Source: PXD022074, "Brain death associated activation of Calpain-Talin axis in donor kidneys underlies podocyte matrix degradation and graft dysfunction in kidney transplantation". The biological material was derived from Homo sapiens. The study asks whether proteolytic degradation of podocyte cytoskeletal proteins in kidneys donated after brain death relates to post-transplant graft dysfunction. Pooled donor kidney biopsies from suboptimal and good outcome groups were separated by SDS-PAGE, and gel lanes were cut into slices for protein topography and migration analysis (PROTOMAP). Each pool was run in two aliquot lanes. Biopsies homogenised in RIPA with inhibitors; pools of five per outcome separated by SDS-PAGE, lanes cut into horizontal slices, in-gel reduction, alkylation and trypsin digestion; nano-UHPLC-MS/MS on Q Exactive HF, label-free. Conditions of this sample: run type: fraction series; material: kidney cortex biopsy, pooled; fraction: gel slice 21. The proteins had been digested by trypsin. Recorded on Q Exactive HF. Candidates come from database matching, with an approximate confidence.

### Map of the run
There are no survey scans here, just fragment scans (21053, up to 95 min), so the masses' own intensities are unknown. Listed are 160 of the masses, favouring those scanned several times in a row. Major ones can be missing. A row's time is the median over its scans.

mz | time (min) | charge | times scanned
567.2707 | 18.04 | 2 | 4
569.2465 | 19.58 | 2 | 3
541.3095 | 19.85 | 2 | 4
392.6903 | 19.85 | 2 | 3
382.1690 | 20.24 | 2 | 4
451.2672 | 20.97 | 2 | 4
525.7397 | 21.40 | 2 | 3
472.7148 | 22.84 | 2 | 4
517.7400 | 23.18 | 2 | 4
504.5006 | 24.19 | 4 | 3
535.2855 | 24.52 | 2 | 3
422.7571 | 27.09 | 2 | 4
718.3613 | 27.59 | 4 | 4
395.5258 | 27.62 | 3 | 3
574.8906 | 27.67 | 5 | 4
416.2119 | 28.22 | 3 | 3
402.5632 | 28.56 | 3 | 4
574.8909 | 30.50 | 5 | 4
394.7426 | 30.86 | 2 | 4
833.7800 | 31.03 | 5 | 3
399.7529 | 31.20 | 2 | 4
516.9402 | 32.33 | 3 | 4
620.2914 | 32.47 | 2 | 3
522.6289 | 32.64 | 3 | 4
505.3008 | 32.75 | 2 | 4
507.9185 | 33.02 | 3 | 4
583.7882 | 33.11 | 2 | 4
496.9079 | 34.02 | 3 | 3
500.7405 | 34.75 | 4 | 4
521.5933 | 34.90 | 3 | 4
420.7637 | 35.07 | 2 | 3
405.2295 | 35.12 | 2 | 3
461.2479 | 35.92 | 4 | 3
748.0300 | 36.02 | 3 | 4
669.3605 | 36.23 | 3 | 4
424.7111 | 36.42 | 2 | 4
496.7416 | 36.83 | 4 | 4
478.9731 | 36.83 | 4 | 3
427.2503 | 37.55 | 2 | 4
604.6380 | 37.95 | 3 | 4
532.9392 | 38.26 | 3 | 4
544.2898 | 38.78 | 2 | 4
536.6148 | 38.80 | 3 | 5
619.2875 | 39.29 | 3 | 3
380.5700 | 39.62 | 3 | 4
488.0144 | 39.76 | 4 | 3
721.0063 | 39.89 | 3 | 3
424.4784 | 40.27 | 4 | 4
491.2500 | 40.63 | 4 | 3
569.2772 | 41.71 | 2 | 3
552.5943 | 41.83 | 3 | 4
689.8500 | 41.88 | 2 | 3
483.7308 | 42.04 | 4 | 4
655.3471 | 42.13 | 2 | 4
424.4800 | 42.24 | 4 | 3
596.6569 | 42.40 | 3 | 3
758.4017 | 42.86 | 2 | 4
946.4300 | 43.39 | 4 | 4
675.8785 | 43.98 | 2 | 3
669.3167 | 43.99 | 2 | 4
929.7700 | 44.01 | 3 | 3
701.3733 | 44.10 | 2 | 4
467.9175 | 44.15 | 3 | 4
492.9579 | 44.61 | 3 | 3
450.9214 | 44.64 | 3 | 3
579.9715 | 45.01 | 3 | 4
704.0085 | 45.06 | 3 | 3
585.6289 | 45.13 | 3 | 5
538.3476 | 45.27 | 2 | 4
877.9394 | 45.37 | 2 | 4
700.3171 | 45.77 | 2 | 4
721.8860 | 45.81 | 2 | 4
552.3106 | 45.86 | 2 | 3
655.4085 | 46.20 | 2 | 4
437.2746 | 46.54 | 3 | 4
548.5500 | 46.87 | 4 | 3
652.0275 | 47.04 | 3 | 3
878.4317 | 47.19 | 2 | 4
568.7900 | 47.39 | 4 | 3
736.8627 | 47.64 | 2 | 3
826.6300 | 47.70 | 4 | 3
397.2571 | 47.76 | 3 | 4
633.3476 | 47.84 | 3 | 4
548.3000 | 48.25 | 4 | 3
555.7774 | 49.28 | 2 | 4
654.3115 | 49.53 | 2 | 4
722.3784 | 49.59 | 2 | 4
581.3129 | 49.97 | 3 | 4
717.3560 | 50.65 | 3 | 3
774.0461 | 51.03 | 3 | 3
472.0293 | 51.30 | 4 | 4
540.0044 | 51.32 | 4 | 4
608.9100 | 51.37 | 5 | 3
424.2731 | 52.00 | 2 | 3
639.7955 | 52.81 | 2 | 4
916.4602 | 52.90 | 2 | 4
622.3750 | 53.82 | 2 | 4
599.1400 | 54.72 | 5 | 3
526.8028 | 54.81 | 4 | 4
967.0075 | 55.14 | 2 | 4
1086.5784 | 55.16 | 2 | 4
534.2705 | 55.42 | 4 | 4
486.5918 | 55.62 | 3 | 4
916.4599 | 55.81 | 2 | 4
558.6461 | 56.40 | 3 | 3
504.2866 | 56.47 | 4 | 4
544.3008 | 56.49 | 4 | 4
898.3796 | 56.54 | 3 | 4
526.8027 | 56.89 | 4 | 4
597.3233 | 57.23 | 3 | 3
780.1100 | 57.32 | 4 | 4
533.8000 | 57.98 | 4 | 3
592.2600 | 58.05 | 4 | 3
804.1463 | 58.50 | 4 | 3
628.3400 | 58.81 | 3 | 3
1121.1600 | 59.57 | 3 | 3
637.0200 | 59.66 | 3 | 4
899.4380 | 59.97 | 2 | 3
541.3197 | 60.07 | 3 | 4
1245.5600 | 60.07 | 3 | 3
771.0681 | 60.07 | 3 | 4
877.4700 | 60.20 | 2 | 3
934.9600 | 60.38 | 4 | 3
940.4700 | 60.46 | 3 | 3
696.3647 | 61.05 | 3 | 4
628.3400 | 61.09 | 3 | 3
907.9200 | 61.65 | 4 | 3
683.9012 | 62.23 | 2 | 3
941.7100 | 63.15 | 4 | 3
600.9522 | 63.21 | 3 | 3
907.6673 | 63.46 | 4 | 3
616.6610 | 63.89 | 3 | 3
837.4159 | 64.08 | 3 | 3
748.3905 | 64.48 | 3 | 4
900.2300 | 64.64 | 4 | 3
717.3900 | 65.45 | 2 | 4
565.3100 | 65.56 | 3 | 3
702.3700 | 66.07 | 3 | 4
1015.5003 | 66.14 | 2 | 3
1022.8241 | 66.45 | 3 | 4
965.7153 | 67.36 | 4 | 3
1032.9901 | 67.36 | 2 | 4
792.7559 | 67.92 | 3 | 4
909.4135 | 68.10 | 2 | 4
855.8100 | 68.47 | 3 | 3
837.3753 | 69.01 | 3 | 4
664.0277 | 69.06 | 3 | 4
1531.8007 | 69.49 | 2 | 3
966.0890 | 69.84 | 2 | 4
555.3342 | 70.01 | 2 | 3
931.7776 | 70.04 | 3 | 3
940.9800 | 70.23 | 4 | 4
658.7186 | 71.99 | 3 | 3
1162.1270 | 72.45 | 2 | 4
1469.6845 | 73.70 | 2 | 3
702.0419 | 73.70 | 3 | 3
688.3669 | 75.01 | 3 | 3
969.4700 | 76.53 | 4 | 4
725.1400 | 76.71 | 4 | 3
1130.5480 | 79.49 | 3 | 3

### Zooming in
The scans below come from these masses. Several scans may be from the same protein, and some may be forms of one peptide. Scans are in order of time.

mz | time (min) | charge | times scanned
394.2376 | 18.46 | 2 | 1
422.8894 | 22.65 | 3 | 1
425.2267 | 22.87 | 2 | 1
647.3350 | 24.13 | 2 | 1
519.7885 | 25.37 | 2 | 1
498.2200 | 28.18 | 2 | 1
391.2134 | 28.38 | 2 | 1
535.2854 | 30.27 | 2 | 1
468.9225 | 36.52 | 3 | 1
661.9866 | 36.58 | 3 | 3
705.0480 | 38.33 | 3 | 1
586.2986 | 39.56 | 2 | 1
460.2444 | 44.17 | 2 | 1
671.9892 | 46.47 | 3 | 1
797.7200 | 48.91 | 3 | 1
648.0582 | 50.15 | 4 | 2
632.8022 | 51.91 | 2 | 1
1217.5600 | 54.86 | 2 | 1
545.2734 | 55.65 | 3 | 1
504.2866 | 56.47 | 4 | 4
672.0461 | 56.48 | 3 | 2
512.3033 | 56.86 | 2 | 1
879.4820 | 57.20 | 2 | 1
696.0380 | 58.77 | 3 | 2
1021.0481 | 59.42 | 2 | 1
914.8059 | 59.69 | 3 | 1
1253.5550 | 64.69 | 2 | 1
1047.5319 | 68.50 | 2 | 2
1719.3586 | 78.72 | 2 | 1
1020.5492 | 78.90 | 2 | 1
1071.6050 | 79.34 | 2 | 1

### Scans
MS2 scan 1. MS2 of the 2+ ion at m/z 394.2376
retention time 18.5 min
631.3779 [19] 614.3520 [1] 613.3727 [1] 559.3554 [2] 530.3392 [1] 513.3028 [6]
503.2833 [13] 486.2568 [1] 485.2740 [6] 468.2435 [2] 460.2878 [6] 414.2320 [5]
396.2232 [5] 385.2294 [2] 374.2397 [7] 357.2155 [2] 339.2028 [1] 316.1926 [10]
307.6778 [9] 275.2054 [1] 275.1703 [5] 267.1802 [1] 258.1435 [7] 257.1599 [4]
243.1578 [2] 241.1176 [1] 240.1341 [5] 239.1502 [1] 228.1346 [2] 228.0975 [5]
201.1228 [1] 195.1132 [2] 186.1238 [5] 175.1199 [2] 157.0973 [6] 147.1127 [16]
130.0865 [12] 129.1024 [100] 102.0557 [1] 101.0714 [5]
Peak labels: y1 +K (147.11), y2 +Q (275.17), y3 +V (374.24), y4 +E (503.28), y5 +K (631.38), y5++ (316.19), b2 +GV (157.10), b4 +KE (414.23), b5 +V (513.30), y1-NH3 (130.09), y2-H2O (257.16), y2-NH3 (258.14), y3-NH3 (357.22), y4-H2O (485.27), y4-NH3 (486.26), y5-H2O (613.37), y5-NH3 (614.35), y5-NH3++ (307.68), b3-H2O (267.18), b4-H2O (396.22), a2 (129.10), parent-H2O++ (385.23), internal VQ (228.13), immonium Q (101.07), immonium E (102.06)
Rank 1: GVKEVQK (very high)

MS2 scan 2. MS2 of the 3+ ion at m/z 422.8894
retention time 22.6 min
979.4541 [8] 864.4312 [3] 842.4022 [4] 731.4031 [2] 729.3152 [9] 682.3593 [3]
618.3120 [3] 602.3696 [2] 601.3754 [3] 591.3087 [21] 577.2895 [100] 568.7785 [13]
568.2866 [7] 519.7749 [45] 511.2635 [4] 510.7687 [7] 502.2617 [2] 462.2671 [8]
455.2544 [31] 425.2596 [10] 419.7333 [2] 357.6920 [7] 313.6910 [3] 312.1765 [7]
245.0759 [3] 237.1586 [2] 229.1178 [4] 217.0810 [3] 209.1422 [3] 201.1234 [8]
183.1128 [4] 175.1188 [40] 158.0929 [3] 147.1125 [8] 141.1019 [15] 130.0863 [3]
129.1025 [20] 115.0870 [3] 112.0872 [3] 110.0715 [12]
Peak labels: y1 +R (175.12), y2 +H (312.18), y3 +L (425.26), y5 +QE (682.36), y6++ +R (419.73), y7++ +A (455.25), y8++ +E (519.77), y9++ +D (577.29), b2 +ID (229.12), b7 (842.40), y1-NH3 (158.09), y8-H2O++ (510.77), y8-NH3++ (511.26), y9-H2O++ (568.29), y9-NH3++ (568.78), a2 (201.12), internal DE-CO (217.08), internal DE (245.08), immonium H (110.07), immonium R-NH3 (112.09)
Rank 1: IDEARQELHR (very high)

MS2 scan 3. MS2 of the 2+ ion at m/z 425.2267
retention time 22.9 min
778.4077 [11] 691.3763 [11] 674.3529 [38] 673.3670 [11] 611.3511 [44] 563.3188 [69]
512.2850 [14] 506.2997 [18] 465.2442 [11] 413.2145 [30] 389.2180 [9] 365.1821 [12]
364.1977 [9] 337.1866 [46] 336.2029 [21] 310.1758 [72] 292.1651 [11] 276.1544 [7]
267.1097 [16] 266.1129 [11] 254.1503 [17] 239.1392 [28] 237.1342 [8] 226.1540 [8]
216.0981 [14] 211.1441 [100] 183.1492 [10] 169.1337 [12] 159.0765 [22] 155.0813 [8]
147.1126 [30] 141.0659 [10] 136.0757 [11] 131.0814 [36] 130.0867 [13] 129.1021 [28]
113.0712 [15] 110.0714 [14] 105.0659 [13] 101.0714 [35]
Peak labels: y1 +K (147.11), y2 +Y (310.18), y4 +PV (506.30), y5 +G (563.32), y6 +Q (691.38), y7 +S (778.41), b2 +AS (159.08), y1-H2O (129.10), y1-NH3 (130.09), y2-H2O (292.17), y6-NH3 (674.35), b2-H2O (141.07), a2 (131.08), internal GPV (254.15), immonium Q (101.07), immonium Y (136.08)
Rank 1: ASQGPVYK (very high)

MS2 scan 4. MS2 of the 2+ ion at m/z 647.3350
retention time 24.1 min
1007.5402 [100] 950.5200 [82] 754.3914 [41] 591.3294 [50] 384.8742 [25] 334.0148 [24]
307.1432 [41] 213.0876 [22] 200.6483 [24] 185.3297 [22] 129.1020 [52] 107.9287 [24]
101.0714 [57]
Against scan 3, the neutral mass is about 444.22 Da heavier. Shifted by that mass: scan 3's y1 to 591.33 (y5 here), y2 to 754.39 (y6 here), y4 to 950.52 (y8 here), y5 to 1007.54 (y9 here).
Peak labels: y2 +C[+57.0215]K (307.14), y5 +KGV (591.33), y6 +Y (754.39), y8 +PV (950.52), y9 +G (1007.54), y1-H2O (129.10), immonium Q (101.07)
Rank 1: ASQGPVYKGVC[+57.0215]K (high)

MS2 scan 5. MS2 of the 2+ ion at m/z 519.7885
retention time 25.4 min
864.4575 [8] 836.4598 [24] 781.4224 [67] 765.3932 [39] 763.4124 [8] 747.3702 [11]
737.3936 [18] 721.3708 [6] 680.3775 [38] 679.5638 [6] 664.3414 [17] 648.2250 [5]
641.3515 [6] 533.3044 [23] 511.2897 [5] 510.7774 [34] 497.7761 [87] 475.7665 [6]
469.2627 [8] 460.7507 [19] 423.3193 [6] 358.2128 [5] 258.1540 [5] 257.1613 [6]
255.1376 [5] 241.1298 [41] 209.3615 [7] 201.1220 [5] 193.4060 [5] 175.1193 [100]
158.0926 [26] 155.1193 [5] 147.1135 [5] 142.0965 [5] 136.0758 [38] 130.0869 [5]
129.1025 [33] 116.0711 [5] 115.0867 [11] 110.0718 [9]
Peak labels: y1 +R (175.12), y5 (533.30), y6 +F (680.38), y7 +T (781.42), y8++ +R (469.26), b2 +TR (258.15), b6 (664.34), b7 +T (765.39), b8 +V (864.46), y1-NH3 (158.09), y2-NH3 (257.16), y3-NH3 (358.21), y7-H2O (763.41), y8-NH3++ (460.75), b2-NH3 (241.13), b7-H2O (747.37), a7 (737.39), a8 (836.46), parent-H2O++ (510.78), internal TV (201.12)
Rank 1: TRTFSATVR (very high)

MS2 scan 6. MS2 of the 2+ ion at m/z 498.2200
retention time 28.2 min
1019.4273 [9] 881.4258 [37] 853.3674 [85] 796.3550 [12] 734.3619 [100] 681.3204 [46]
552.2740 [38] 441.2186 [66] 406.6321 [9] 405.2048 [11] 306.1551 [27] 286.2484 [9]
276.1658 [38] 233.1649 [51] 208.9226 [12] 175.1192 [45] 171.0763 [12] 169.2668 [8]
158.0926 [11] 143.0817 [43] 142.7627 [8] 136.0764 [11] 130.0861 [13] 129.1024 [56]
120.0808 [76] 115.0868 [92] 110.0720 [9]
Peak labels: none
Rank 1: none found

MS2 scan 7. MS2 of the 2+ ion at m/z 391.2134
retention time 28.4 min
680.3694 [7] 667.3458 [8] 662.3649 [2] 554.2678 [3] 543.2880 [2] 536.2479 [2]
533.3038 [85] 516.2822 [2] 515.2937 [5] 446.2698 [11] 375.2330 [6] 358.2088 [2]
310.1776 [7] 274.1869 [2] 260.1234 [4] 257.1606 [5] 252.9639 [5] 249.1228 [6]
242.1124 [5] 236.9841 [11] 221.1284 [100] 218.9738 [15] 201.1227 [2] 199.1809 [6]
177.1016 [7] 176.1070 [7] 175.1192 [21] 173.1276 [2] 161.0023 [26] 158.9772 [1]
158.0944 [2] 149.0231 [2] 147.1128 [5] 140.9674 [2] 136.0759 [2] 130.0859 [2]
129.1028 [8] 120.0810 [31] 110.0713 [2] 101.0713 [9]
Against scan 5, the neutral mass is about 257.15 Da lighter. Shared peaks include scan 5's y1, y5 and y6.
Peak labels: y1 +R (175.12), y2 +V (274.19), y3 +T (375.23), y4 +A (446.27), y5 +S (533.30), y6 +F (680.37), b2 +TF (249.12), y1-NH3 (158.09), y2-NH3 (257.16), y3-NH3 (358.21), y5-H2O (515.29), y5-NH3 (516.28), y6-H2O (662.36), a2 (221.13), internal TV-CO (173.13), internal TV (201.12), internal SAT-H2O (242.11), internal SAT (260.12), immonium F (120.08)
Rank 1: TFSATVR (very high)

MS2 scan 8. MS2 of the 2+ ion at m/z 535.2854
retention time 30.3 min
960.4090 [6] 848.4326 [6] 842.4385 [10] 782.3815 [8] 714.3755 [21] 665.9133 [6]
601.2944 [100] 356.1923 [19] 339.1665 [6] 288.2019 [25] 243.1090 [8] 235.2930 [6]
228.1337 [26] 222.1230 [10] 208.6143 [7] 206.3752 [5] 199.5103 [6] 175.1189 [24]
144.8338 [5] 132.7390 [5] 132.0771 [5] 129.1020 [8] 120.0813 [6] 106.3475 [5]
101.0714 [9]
Peak labels: y1 +R (175.12), y5 (601.29), y6 +L (714.38), y7 +Q (842.44), b2 +IN (228.13), b3 +Q (356.19), b3-NH3 (339.17), internal NQ (243.11), immonium Q (101.07)
Rank 1: INQLPEAER (very high)

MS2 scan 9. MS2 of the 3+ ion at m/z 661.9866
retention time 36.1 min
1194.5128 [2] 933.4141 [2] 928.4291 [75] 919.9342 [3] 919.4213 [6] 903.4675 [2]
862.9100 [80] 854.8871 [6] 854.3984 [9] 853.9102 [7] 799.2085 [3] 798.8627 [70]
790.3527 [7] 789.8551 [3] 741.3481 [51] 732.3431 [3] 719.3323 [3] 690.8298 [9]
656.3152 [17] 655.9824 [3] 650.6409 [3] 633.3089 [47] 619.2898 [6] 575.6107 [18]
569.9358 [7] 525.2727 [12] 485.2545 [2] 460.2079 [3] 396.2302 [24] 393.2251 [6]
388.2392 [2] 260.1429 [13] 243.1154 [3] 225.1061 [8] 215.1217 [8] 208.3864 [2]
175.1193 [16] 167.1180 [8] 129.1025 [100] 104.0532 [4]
Peak labels: y14++ (862.91), y14+++ (575.61), y15++ +M (928.43), y15+++ (619.29), b2 +KM (260.14), b5 +MEI (633.31), b15++ (919.42), y1-H2O (129.10), y14-H2O++ (853.91), y14-NH3++ (854.40), b2-NH3 (243.12), parent-H2O+++ (655.98), parent-NH3+++ (656.32), immonium M (104.05)
Rank 1: KMMEIM[+15.9949]TREVQTN[+0.9840]DLK (low); alternatively KMMEIM[+15.9949]TREVQ[+0.9840]TNDLK (very low)
Same sequence; the site is what is uncertain.

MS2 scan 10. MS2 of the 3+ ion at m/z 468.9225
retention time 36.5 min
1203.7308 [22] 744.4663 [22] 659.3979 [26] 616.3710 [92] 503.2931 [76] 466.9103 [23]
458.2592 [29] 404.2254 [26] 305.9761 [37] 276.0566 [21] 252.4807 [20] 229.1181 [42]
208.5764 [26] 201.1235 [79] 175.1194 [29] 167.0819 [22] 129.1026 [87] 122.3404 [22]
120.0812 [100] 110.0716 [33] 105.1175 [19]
Peak labels: y1 +R (175.12), y3 +QT (404.23), y4 +V (503.29), y5 +L (616.37), y6 +K (744.47), b2 +VE (229.12), a2 (201.12)
Rank 1: VEIDGM[+15.9949]KLVQTR (very high)

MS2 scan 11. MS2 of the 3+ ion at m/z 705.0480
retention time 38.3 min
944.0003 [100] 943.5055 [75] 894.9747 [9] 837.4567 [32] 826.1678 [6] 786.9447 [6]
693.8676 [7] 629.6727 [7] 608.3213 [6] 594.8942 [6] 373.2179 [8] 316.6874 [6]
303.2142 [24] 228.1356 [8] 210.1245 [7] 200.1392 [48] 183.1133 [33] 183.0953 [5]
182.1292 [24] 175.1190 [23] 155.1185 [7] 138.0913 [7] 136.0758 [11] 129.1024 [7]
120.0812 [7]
Peak labels: y1 +R (175.12), y2 +K (303.21), y13++ (786.94), y14++ +T (837.46), y15++ +D (894.97), y16++ +P (943.51), b2 +QV (228.14), b2-H2O (210.12), a2 (200.14), y16++ isotope (944.00)
Rank 1: QVPDTSVQETDRILVEKR (high)

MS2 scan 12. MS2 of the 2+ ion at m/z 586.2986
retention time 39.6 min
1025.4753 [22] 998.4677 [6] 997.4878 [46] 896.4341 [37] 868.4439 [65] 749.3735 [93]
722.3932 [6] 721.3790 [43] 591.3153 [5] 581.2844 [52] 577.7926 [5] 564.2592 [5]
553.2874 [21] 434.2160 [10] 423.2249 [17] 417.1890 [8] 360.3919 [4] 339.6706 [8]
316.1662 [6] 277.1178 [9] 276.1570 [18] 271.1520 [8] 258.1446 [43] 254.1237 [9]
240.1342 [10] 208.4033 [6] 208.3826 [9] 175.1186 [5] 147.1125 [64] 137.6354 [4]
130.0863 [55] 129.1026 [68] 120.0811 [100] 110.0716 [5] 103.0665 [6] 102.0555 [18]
Peak labels: y1 +K (147.11), y2 +E (276.16), y3 +F (423.22), y5 +PA (591.32), b2 +NR (271.15), b3 +Y (434.22), b4 +F (581.28), b5++ +P (339.67), b6 +A (749.37), b7 +F (896.43), b8 +E (1025.48), y1-H2O (129.10), y1-NH3 (130.09), y2-H2O (258.14), b2-NH3 (254.12), b3-NH3 (417.19), b4-NH3 (564.26), a4 (553.29), a6 (721.38), a7 (868.44), a8 (997.49), parent-NH3++ (577.79), internal FE (277.12), internal FPA (316.17), immonium E (102.06), immonium F (120.08)
Rank 1: NRYFPAFEK (very high)

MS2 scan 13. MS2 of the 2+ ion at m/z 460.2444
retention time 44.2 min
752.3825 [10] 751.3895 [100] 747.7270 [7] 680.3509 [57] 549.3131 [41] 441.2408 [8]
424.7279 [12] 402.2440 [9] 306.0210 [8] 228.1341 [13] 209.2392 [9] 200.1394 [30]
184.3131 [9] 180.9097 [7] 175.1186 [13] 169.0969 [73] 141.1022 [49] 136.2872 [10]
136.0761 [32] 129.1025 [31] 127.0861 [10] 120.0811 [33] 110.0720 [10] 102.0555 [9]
Peak labels: y1 +R (175.12), y3 +NI (402.24), y4 +F (549.31), y5 +M (680.35), y6 +A (751.39), y7++ +P (424.73), b2 +AP (169.10), a2 (141.10), internal NI-CO (200.14), internal NI (228.13), immonium F (120.08)
Rank 1: APAMFNIR (very high)

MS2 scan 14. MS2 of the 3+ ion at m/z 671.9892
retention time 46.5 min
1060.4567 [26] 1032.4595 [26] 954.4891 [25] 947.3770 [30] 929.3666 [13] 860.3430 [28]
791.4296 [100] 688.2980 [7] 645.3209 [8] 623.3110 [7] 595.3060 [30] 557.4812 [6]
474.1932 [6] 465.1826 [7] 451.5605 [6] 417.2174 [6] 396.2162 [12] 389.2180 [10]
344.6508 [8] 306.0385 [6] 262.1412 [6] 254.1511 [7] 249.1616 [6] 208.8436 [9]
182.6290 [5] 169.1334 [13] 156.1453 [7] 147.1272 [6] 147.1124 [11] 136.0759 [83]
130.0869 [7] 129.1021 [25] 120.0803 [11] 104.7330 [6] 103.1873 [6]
Peak labels: y1 +K (147.11), y2 +D (262.14), y5 +GYL (595.31), y7 +PV (791.43), y7++ (396.22), y8 +Y (954.49), b7 (688.30), b7++ (344.65), b9 +GD (860.34), b10 +S (947.38), b10++ (474.19), b11 +L (1060.46), y1-H2O (129.10), y1-NH3 (130.09), b10-H2O (929.37), b10-H2O++ (465.18), a11 (1032.46), internal PVG (254.15), internal PVGYLD (645.32), immonium Y (136.08)
Rank 1: SDRGSGQGDSLYPVGYLDK (high)

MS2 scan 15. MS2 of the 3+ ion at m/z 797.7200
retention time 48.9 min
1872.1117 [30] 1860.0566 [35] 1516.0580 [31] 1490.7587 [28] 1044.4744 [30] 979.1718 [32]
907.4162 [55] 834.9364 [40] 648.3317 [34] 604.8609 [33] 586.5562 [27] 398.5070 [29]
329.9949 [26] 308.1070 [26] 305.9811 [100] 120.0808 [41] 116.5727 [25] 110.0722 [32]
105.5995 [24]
Peak labels: y6 (648.33), y9 +GSD (907.42), y10 +H (1044.47), y16++ (834.94), immonium H (110.07), immonium F (120.08)
Rank 1: GDFC[+57.0215]IEVGKNLIHGSDSVESAR as its M+1 isotope (low)

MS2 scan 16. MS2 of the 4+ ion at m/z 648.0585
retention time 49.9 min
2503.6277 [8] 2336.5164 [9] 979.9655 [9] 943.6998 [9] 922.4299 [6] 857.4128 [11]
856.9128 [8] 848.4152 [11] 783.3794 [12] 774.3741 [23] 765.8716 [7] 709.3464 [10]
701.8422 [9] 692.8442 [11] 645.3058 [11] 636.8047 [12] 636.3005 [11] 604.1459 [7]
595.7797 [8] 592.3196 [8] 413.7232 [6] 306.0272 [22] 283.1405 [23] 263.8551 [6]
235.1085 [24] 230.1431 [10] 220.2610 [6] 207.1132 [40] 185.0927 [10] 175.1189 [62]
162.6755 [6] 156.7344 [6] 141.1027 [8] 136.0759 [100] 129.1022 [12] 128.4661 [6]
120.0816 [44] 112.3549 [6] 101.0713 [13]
Peak labels: y1 +R (175.12), y3++ +QR (230.14), y9++ (595.78), y10++ +V (645.31), y11++ +I (701.84), y12++ +Y (783.38), y13++ +F (856.91), y14++ +M (922.43), y17+++ +PAN (709.35), b2 +YA (235.11), y6-H2O++ (413.72), y10-H2O++ (636.30), y10-NH3++ (636.80), y11-H2O++ (692.84), y12-H2O++ (774.37), y13-NH3++ (848.42), a2 (207.11), internal PAN (283.14), immonium Q (101.07), immonium F (120.08), immonium Y (136.08), y13++ isotope (857.41)
Rank 1: YAQTPANMFYIVAC[+57.0215]DNRDQRR (very high)

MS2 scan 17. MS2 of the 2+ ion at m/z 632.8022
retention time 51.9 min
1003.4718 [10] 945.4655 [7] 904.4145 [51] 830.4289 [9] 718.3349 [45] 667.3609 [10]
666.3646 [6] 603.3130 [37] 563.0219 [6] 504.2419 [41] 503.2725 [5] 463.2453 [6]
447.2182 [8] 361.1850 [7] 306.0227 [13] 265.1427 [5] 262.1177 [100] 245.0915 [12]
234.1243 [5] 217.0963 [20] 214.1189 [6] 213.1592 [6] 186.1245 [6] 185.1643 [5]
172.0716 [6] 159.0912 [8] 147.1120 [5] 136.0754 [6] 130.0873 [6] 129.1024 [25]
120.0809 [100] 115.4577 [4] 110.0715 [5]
Peak labels: y1 +K (147.11), y4 +GQD (447.22), y5 +G (504.24), y6 +V (603.31), y7 +D (718.33), y8 +W (904.41), b2 +FN (262.12), b3 +V (361.19), b9 (1003.47), y1-H2O (129.10), y1-NH3 (130.09), b2-NH3 (245.09), a2 (234.12), internal NV-CO (186.12), internal NV (214.12), immonium F (120.08), immonium W (159.09)
Rank 1: FNVWDVGGQDK (very high)

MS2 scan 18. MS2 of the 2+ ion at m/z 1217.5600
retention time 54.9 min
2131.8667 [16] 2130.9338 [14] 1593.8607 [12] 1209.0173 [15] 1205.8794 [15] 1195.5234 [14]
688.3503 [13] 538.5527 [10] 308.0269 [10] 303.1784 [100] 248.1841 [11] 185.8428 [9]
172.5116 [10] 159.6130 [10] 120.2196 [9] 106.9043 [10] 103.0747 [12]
Peak labels: y2 +QR (303.18), y5 +NRD (688.35), b18 (2130.93)
Rank 1: YAQTPANMFYIVAC[+57.0215]DNRDQR as its M+1 isotope (low)

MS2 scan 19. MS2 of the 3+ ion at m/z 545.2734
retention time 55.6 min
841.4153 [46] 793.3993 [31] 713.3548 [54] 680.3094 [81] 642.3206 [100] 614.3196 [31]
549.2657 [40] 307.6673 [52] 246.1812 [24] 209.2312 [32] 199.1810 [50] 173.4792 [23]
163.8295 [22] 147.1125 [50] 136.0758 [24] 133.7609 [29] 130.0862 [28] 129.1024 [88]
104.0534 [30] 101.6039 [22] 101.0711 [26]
Peak labels: y1 +K (147.11), y4 +C[+57.0215]EL (549.27), y5 +M (680.31), y6 +L (793.40), b6 (642.32), b7 +A (713.35), b8 +Q (841.42), y1-H2O (129.10), y1-NH3 (130.09), immonium Q (101.07), immonium M (104.05)
Rank 1: AERDGLAQLMC[+57.0215]ELK (high)

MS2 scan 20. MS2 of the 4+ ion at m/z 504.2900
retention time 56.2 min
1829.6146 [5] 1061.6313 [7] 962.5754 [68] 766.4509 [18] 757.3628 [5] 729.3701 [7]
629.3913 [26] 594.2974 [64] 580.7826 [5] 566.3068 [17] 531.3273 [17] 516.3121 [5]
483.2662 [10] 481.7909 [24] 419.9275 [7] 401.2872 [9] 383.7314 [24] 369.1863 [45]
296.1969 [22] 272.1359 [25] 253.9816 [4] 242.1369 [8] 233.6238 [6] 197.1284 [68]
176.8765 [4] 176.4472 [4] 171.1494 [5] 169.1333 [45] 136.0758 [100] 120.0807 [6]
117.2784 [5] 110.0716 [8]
Peak labels: y3 +RII (401.29), y4 +D (516.31), y5 +L (629.39), y6 +H (766.45), y6++ (383.73), y8 +PV (962.58), y8++ (481.79), y9 +V (1061.63), y9++ (531.33), y11+++ +PV (419.93), b2 +RD (272.14), b3 +P (369.19), b4++ +P (233.62), b5 +Q (594.30), b6 +Y (757.36), b10-H2O++ (566.31), a6 (729.37), internal PV-CO (169.13), internal PV (197.13), internal PVV (296.20), immonium H (110.07), immonium Y (136.08)
Rank 1: RDPPQYPVVPVHLDRII (high)

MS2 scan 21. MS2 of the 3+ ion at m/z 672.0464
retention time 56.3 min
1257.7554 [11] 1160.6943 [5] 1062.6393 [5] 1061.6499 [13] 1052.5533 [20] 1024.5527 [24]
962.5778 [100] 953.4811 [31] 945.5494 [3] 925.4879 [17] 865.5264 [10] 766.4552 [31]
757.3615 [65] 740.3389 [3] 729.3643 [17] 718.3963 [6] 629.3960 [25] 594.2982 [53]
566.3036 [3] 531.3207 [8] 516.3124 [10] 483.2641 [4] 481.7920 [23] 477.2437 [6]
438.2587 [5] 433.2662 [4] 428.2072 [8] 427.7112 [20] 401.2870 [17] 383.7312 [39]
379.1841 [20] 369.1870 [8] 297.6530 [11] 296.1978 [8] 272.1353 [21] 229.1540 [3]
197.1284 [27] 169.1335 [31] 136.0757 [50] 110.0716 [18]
The same neutral mass as scan 20, at another charge and at about the same time. The peaks in common include scan 20's y4, y5, y6, y6++, y8, y8++, y9 and y9++.
Peak labels: y3 +RII (401.29), y4 +D (516.31), y5 +L (629.40), y6 +H (766.46), y6++ (383.73), y7 +V (865.53), y7++ (433.27), y8 +P (962.58), y8++ (481.79), y9 +V (1061.65), y9++ (531.32), y11 +PV (1257.76), b2 +RD (272.14), b3 +P (369.19), b5 +PQ (594.30), b5++ (297.65), b6 +Y (757.36), b6++ (379.18), b7++ +P (427.71), b8 +V (953.48), b8++ (477.24), b9 +V (1052.55), y8-NH3 (945.55), b6-NH3 (740.34), b10-H2O++ (566.30), a6 (729.36), a8 (925.49), a9 (1024.55), internal PV-CO (169.13), internal PV (197.13), internal PVV (296.20), internal PVHLDR (718.40), immonium H (110.07), immonium Y (136.08)
Rank 1: RDPPQYPVVPVHLDRII (very high)

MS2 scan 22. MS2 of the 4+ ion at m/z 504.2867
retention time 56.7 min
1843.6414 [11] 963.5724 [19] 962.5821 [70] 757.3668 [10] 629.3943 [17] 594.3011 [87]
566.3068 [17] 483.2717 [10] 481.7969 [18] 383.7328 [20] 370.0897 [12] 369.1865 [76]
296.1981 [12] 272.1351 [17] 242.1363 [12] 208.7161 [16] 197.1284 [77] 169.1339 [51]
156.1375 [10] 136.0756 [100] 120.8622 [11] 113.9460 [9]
Same neutral mass as scan 21, in a different charge state and at about the same time. Shared peaks include scan 21's b2, b3, b5, b6, y5, y6++, y8 and y8++.
Peak labels: y5 (629.39), y6++ +H (383.73), y8 +PV (962.58), y8++ (481.80), b2 +RD (272.14), b3 +P (369.19), b5 +PQ (594.30), b6 +Y (757.37), b10-H2O++ (566.31), internal PV-CO (169.13), internal PV (197.13), internal PVV (296.20), immonium Y (136.08)
Rank 1: RDPPQYPVVPVHLDRII (high)

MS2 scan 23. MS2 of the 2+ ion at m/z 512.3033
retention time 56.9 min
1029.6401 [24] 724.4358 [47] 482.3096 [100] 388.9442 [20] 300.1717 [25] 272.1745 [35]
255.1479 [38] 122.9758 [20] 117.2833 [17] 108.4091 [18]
Peak labels: y2 +PR (272.17), y4 +PI (482.31), y6 +LE (724.44), b2 +WL (300.17), y2-NH3 (255.15)
Rank 1: WLLEPIPR (high)

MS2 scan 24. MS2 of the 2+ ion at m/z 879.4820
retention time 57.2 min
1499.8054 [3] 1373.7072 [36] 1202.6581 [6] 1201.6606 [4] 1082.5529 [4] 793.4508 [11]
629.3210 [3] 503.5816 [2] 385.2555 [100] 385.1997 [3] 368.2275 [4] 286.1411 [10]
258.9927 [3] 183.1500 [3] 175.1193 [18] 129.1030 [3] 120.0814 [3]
Peak labels: y1 +R (175.12), y3 +PI (385.26), y5 +ED (629.32), y13++ (793.45), b3 +GDL (286.14), b12 (1373.71), y3-NH3 (368.23), y9-NH3 (1082.55), immonium F (120.08)
Rank 1: GDLLFLTNRVEDPIR (high)

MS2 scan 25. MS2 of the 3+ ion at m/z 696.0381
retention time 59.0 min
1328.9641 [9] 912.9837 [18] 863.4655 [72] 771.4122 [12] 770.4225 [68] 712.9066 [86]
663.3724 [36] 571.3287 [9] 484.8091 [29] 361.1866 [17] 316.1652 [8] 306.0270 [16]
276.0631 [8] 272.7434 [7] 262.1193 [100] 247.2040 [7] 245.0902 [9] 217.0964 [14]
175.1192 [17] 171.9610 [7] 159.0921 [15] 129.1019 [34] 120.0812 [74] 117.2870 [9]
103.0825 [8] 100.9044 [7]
Peak labels: y1 +R (175.12), y4 +PLW (571.33), y7++ +KIR (484.81), y11++ (663.37), y12++ +V (712.91), y13++ +D (770.42), y15++ +VW (912.98), b2 +FN (262.12), b3 +V (361.19), b15++ (863.47), b2-NH3 (245.09), immonium F (120.08), immonium W (159.09)
Rank 1: FNVWDVGGQDKIRPLWR (very high)

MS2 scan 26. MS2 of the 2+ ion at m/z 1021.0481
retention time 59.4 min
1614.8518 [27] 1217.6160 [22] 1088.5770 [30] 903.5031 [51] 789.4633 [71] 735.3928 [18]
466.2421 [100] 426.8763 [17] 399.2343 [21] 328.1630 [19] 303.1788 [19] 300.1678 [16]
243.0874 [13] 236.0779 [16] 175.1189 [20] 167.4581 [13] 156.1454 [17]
Peak labels: y1 +R (175.12), y2 +Q (303.18), y3 +Y (466.24), y6 +PLI (789.46), y7 +N (903.50), y9 +NA (1088.58), y10 +E (1217.62), y15 (1614.85), b5 (328.16), a5 (300.17)
Rank 1: VGGGGVGGGLLENANPLIYQR (high)

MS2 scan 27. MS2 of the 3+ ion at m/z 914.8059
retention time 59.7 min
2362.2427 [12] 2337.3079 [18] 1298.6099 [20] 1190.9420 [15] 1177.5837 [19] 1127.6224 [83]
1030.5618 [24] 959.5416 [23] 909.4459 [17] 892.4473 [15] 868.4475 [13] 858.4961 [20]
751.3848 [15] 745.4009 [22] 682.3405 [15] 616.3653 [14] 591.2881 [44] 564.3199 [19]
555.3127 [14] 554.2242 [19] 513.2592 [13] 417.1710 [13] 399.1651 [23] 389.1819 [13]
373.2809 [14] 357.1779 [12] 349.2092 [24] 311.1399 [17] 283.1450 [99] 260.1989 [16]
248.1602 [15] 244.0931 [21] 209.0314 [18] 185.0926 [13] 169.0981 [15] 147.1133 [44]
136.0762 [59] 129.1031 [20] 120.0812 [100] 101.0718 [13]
Peak labels: y1 +K (147.11), y2 +I (260.20), y3 +L (373.28), y5 +NE (616.37), y6 +E (745.40), y7 +I (858.50), y8 +T (959.54), y9 +A (1030.56), y10 +P (1127.62), y10++ (564.32), b2 +FY (311.14), b4 +QD (554.22), b9++ (591.29), b15++ (892.45), y1-H2O (129.10), y10-H2O++ (555.31), b11-H2O++ (682.34), a2 (283.15), internal PA (169.10), internal SP (185.09), internal QD (244.09), internal QDL (357.18), immonium Q (101.07), immonium F (120.08), immonium Y (136.08)
Rank 1: FYQDLKDRDVTFSPATIENELIK (very high)

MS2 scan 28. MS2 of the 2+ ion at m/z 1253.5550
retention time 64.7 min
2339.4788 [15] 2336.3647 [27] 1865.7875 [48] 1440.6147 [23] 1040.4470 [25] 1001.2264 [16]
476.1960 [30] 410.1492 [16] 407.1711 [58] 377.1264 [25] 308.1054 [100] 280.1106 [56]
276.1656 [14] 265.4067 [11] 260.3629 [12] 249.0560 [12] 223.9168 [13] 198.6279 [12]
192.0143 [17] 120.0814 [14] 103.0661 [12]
Peak labels: y2 +TR (276.17), y8 (1040.45), y12 (1440.61), b2 +C[+57.0215]F (308.11), b3 +V (407.17), b4-H2O (476.20), a2 (280.11), immonium F (120.08)
Rank 1: C[+57.0215]FVSFPLNTGDLDC[+57.0215]ETC[+57.0215]TITR (high)

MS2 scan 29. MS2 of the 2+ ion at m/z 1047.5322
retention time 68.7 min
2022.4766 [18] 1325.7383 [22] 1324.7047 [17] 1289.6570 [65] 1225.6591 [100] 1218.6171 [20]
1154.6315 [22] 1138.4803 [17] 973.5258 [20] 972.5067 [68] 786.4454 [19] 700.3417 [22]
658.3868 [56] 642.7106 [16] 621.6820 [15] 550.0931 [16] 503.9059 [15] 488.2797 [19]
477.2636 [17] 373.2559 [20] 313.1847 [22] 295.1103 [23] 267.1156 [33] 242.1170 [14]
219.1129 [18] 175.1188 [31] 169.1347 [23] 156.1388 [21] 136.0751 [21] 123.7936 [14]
Peak labels: y1 +R (175.12), y3 +VV (373.26), y4 +D (488.28), y6 +GL (658.39), y7 +Q (786.45), y8 +W (972.51), y10 +M[+15.9949]V (1218.62), y11 +A (1289.66), b2 +YM (295.11), y10-CH4SO (1154.63), y11-CH4SO (1225.66), a2 (267.12), immonium Y (136.08)
Rank 1: YMASGPVVAM[+15.9949]VWQGLDVVR (very high)

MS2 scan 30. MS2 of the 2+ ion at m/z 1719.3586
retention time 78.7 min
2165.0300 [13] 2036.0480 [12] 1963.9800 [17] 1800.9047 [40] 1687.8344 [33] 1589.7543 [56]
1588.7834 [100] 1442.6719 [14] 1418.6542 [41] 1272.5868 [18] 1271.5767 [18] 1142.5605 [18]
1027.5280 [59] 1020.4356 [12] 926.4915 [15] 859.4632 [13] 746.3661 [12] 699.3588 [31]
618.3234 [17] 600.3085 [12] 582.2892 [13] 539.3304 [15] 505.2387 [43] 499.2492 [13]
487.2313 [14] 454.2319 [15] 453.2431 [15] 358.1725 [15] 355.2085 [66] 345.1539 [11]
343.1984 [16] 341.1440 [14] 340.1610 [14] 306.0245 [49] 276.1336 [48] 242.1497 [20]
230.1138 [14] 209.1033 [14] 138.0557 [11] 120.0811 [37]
Peak labels: y3 +HAK (355.21), y5 +AI (539.33), y6 +C[+57.0215] (699.36), y8 +NL (926.49), y9 +T (1027.53), y10 +D (1142.56), y12 +FE (1418.65), y14 +GL (1588.78), y15 +V (1687.83), y16 +L (1800.90), y17 +Y (1963.98), b2 +FQ (276.13), b5 +SAA (505.24), b6 +I (618.32), b9 +GAL (859.46), b3-H2O (345.15), b5-H2O (487.23), b6-H2O (600.31), internal HA (209.10), internal SAA (230.11), internal LQ (242.15), internal SAAI (343.20), internal QSAA (358.17), immonium F (120.08)
Rank 1: FQSAAIGALQEASEAYLVGLFEDTNLC[+57.0215]AIHAK (high)

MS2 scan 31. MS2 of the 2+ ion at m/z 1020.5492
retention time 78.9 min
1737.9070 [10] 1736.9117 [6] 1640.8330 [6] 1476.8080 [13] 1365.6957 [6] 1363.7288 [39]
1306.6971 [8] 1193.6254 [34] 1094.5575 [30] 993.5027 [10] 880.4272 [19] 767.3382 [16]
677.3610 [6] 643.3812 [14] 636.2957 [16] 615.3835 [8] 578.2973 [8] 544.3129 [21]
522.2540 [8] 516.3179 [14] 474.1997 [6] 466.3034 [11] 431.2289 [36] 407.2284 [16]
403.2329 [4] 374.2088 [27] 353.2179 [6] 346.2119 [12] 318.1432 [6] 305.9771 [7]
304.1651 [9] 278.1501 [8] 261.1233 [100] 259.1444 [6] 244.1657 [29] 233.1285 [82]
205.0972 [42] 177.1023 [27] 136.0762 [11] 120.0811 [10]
Peak labels: y2 +PK (244.17), y3 +Y (407.23), y4 +D (522.25), y5 +N (636.30), y6 +M (767.34), y7 +L (880.43), y8 +I (993.50), y9 +T (1094.56), y10 +V (1193.63), y11 +I (1306.70), y12 +G (1363.73), y13 +I (1476.81), y15 +PY (1736.91), b2 +GF (205.10), b3 +V (304.17), b6 +PYI (677.36), a2 (177.10), internal PY-CO (233.13), internal PY (261.12), internal PYI (374.21), internal PYIG (431.23), internal LMND (474.20), internal PYIGI (544.31), internal PYIGIV (643.38), immonium F (120.08), immonium Y (136.08), y15 isotope (1737.91)
Rank 1: GFVPYIGIVTILMNDYPK (very high)

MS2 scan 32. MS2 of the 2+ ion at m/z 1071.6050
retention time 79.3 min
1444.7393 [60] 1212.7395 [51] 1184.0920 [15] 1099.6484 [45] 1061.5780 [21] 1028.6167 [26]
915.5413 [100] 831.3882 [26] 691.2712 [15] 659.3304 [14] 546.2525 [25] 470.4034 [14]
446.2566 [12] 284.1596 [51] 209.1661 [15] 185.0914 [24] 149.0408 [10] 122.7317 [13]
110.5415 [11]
Peak labels: y9 (915.54), y10 +L (1028.62), y11 +A (1099.65), y12 +L (1212.74), b2 +[+42.0106]-AA (185.09), b3 +V (284.16), b5 +FD (546.25), b6 +L (659.33), b8 +DG (831.39)
Rank 1: [+42.0106]-AAVFDLDGVLALPAVFGVLGR (low)

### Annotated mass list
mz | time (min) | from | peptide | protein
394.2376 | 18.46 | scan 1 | GVKEVQK | NHP2
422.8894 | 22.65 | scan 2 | IDEARQELHR | ARF6
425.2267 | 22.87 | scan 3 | ASQGPVYK | CARHSP1
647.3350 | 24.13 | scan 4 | ASQGPVYKGVC[+57.0215]K | CARHSP1
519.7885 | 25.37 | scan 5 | TRTFSATVR | CARHSP1
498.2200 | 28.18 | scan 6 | unknown | -
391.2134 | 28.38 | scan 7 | TFSATVR | CARHSP1
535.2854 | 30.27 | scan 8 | INQLPEAER | TMEM126A
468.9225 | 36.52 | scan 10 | VEIDGM[+15.9949]KLVQTR | GSTA1 (or a close relative)
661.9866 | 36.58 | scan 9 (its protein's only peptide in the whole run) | KMMEIM[+15.9949]TREVQTN[+0.9840]DLK (only a guess) | RPS3A, if the peptide is right (rests on one peptide)
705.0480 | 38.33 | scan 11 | QVPDTSVQETDRILVEKR | EMC4
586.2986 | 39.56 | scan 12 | NRYFPAFEK | GSTA1 (or a close relative)
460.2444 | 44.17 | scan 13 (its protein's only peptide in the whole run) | APAMFNIR | RPS3A (rests on one peptide)
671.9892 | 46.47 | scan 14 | SDRGSGQGDSLYPVGYLDK | EMC4
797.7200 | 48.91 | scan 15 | GDFC[+57.0215]IEVGKNLIHGSDSVESAR as its M+1 isotope (uncertain) | NME3, if the peptide is right
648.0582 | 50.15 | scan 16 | YAQTPANMFYIVAC[+57.0215]DNRDQRR | RNASE2
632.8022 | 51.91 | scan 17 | FNVWDVGGQDK | ARF6
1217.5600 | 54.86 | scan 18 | YAQTPANMFYIVAC[+57.0215]DNRDQR as its M+1 isotope (uncertain) | RNASE2, if the peptide is right
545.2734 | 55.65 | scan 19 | AERDGLAQLMC[+57.0215]ELK | EPHX2
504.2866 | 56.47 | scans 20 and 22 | RDPPQYPVVPVHLDRII | RNASE2
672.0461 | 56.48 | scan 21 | RDPPQYPVVPVHLDRII | RNASE2
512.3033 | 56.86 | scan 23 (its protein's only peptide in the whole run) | WLLEPIPR | EOLA1 (or a close relative) (rests on one peptide)
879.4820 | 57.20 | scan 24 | GDLLFLTNRVEDPIR | SEC11A
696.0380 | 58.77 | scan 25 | FNVWDVGGQDKIRPLWR | ARF6
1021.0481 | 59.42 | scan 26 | VGGGGVGGGLLENANPLIYQR | CIAO2B
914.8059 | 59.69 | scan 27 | FYQDLKDRDVTFSPATIENELIK | MANF
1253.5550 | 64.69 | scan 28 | C[+57.0215]FVSFPLNTGDLDC[+57.0215]ETC[+57.0215]TITR | TMEM126A
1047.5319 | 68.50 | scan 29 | YMASGPVVAM[+15.9949]VWQGLDVVR | NME3
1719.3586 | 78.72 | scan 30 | FQSAAIGALQEASEAYLVGLFEDTNLC[+57.0215]AIHAK | H3-3A
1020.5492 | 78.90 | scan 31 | GFVPYIGIVTILMNDYPK | SEC11A
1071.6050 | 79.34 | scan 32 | [+42.0106]-AAVFDLDGVLALPAVFGVLGR (only a guess) | EPHX2, if the peptide is right

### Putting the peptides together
- Scans 2, 17 and 25: 3 peptides of ADP-ribosylation factor 6 (ARF6, P62330). These scans cover residues 59-75 and 96-105 of its 175 residues.
- Scans 3, 4, 5 and 7: 4 peptides of Calcium-regulated heat-stable protein 1 (CARHSP1, Q9Y2V2). These scans cover residues 48-68 of its 147 residues.
- Scans 8 and 28: 2 peptides of Transmembrane protein 126A (TMEM126A, Q9H061). These scans cover residues 21-29 and 85-105 of its 195 residues.
- Scans 10 and 12: 2 peptides of Glutathione S-transferase A1 (GSTA1, P08263). These scans cover residues 58-69 and 130-138 of its 222 residues. Each could also come from a close relative.
- Scans 11 and 14: 2 peptides of ER membrane protein complex subunit 4 (EMC4, Q5J8M3). These scans cover residues 32-68 of its 183 residues.
- Scans 16, 20, 21 and 22: 2 peptides of Non-secretory ribonuclease (RNASE2, P10153). These scans cover residues 125-161 of its 161 residues. Scan 18 may belong here too.
- Scans 24 and 31: 2 peptides of Signal peptidase complex catalytic subunit SEC11A (SEC11A, P67812). These scans cover residues 64-78 and 144-161 of its 179 residues.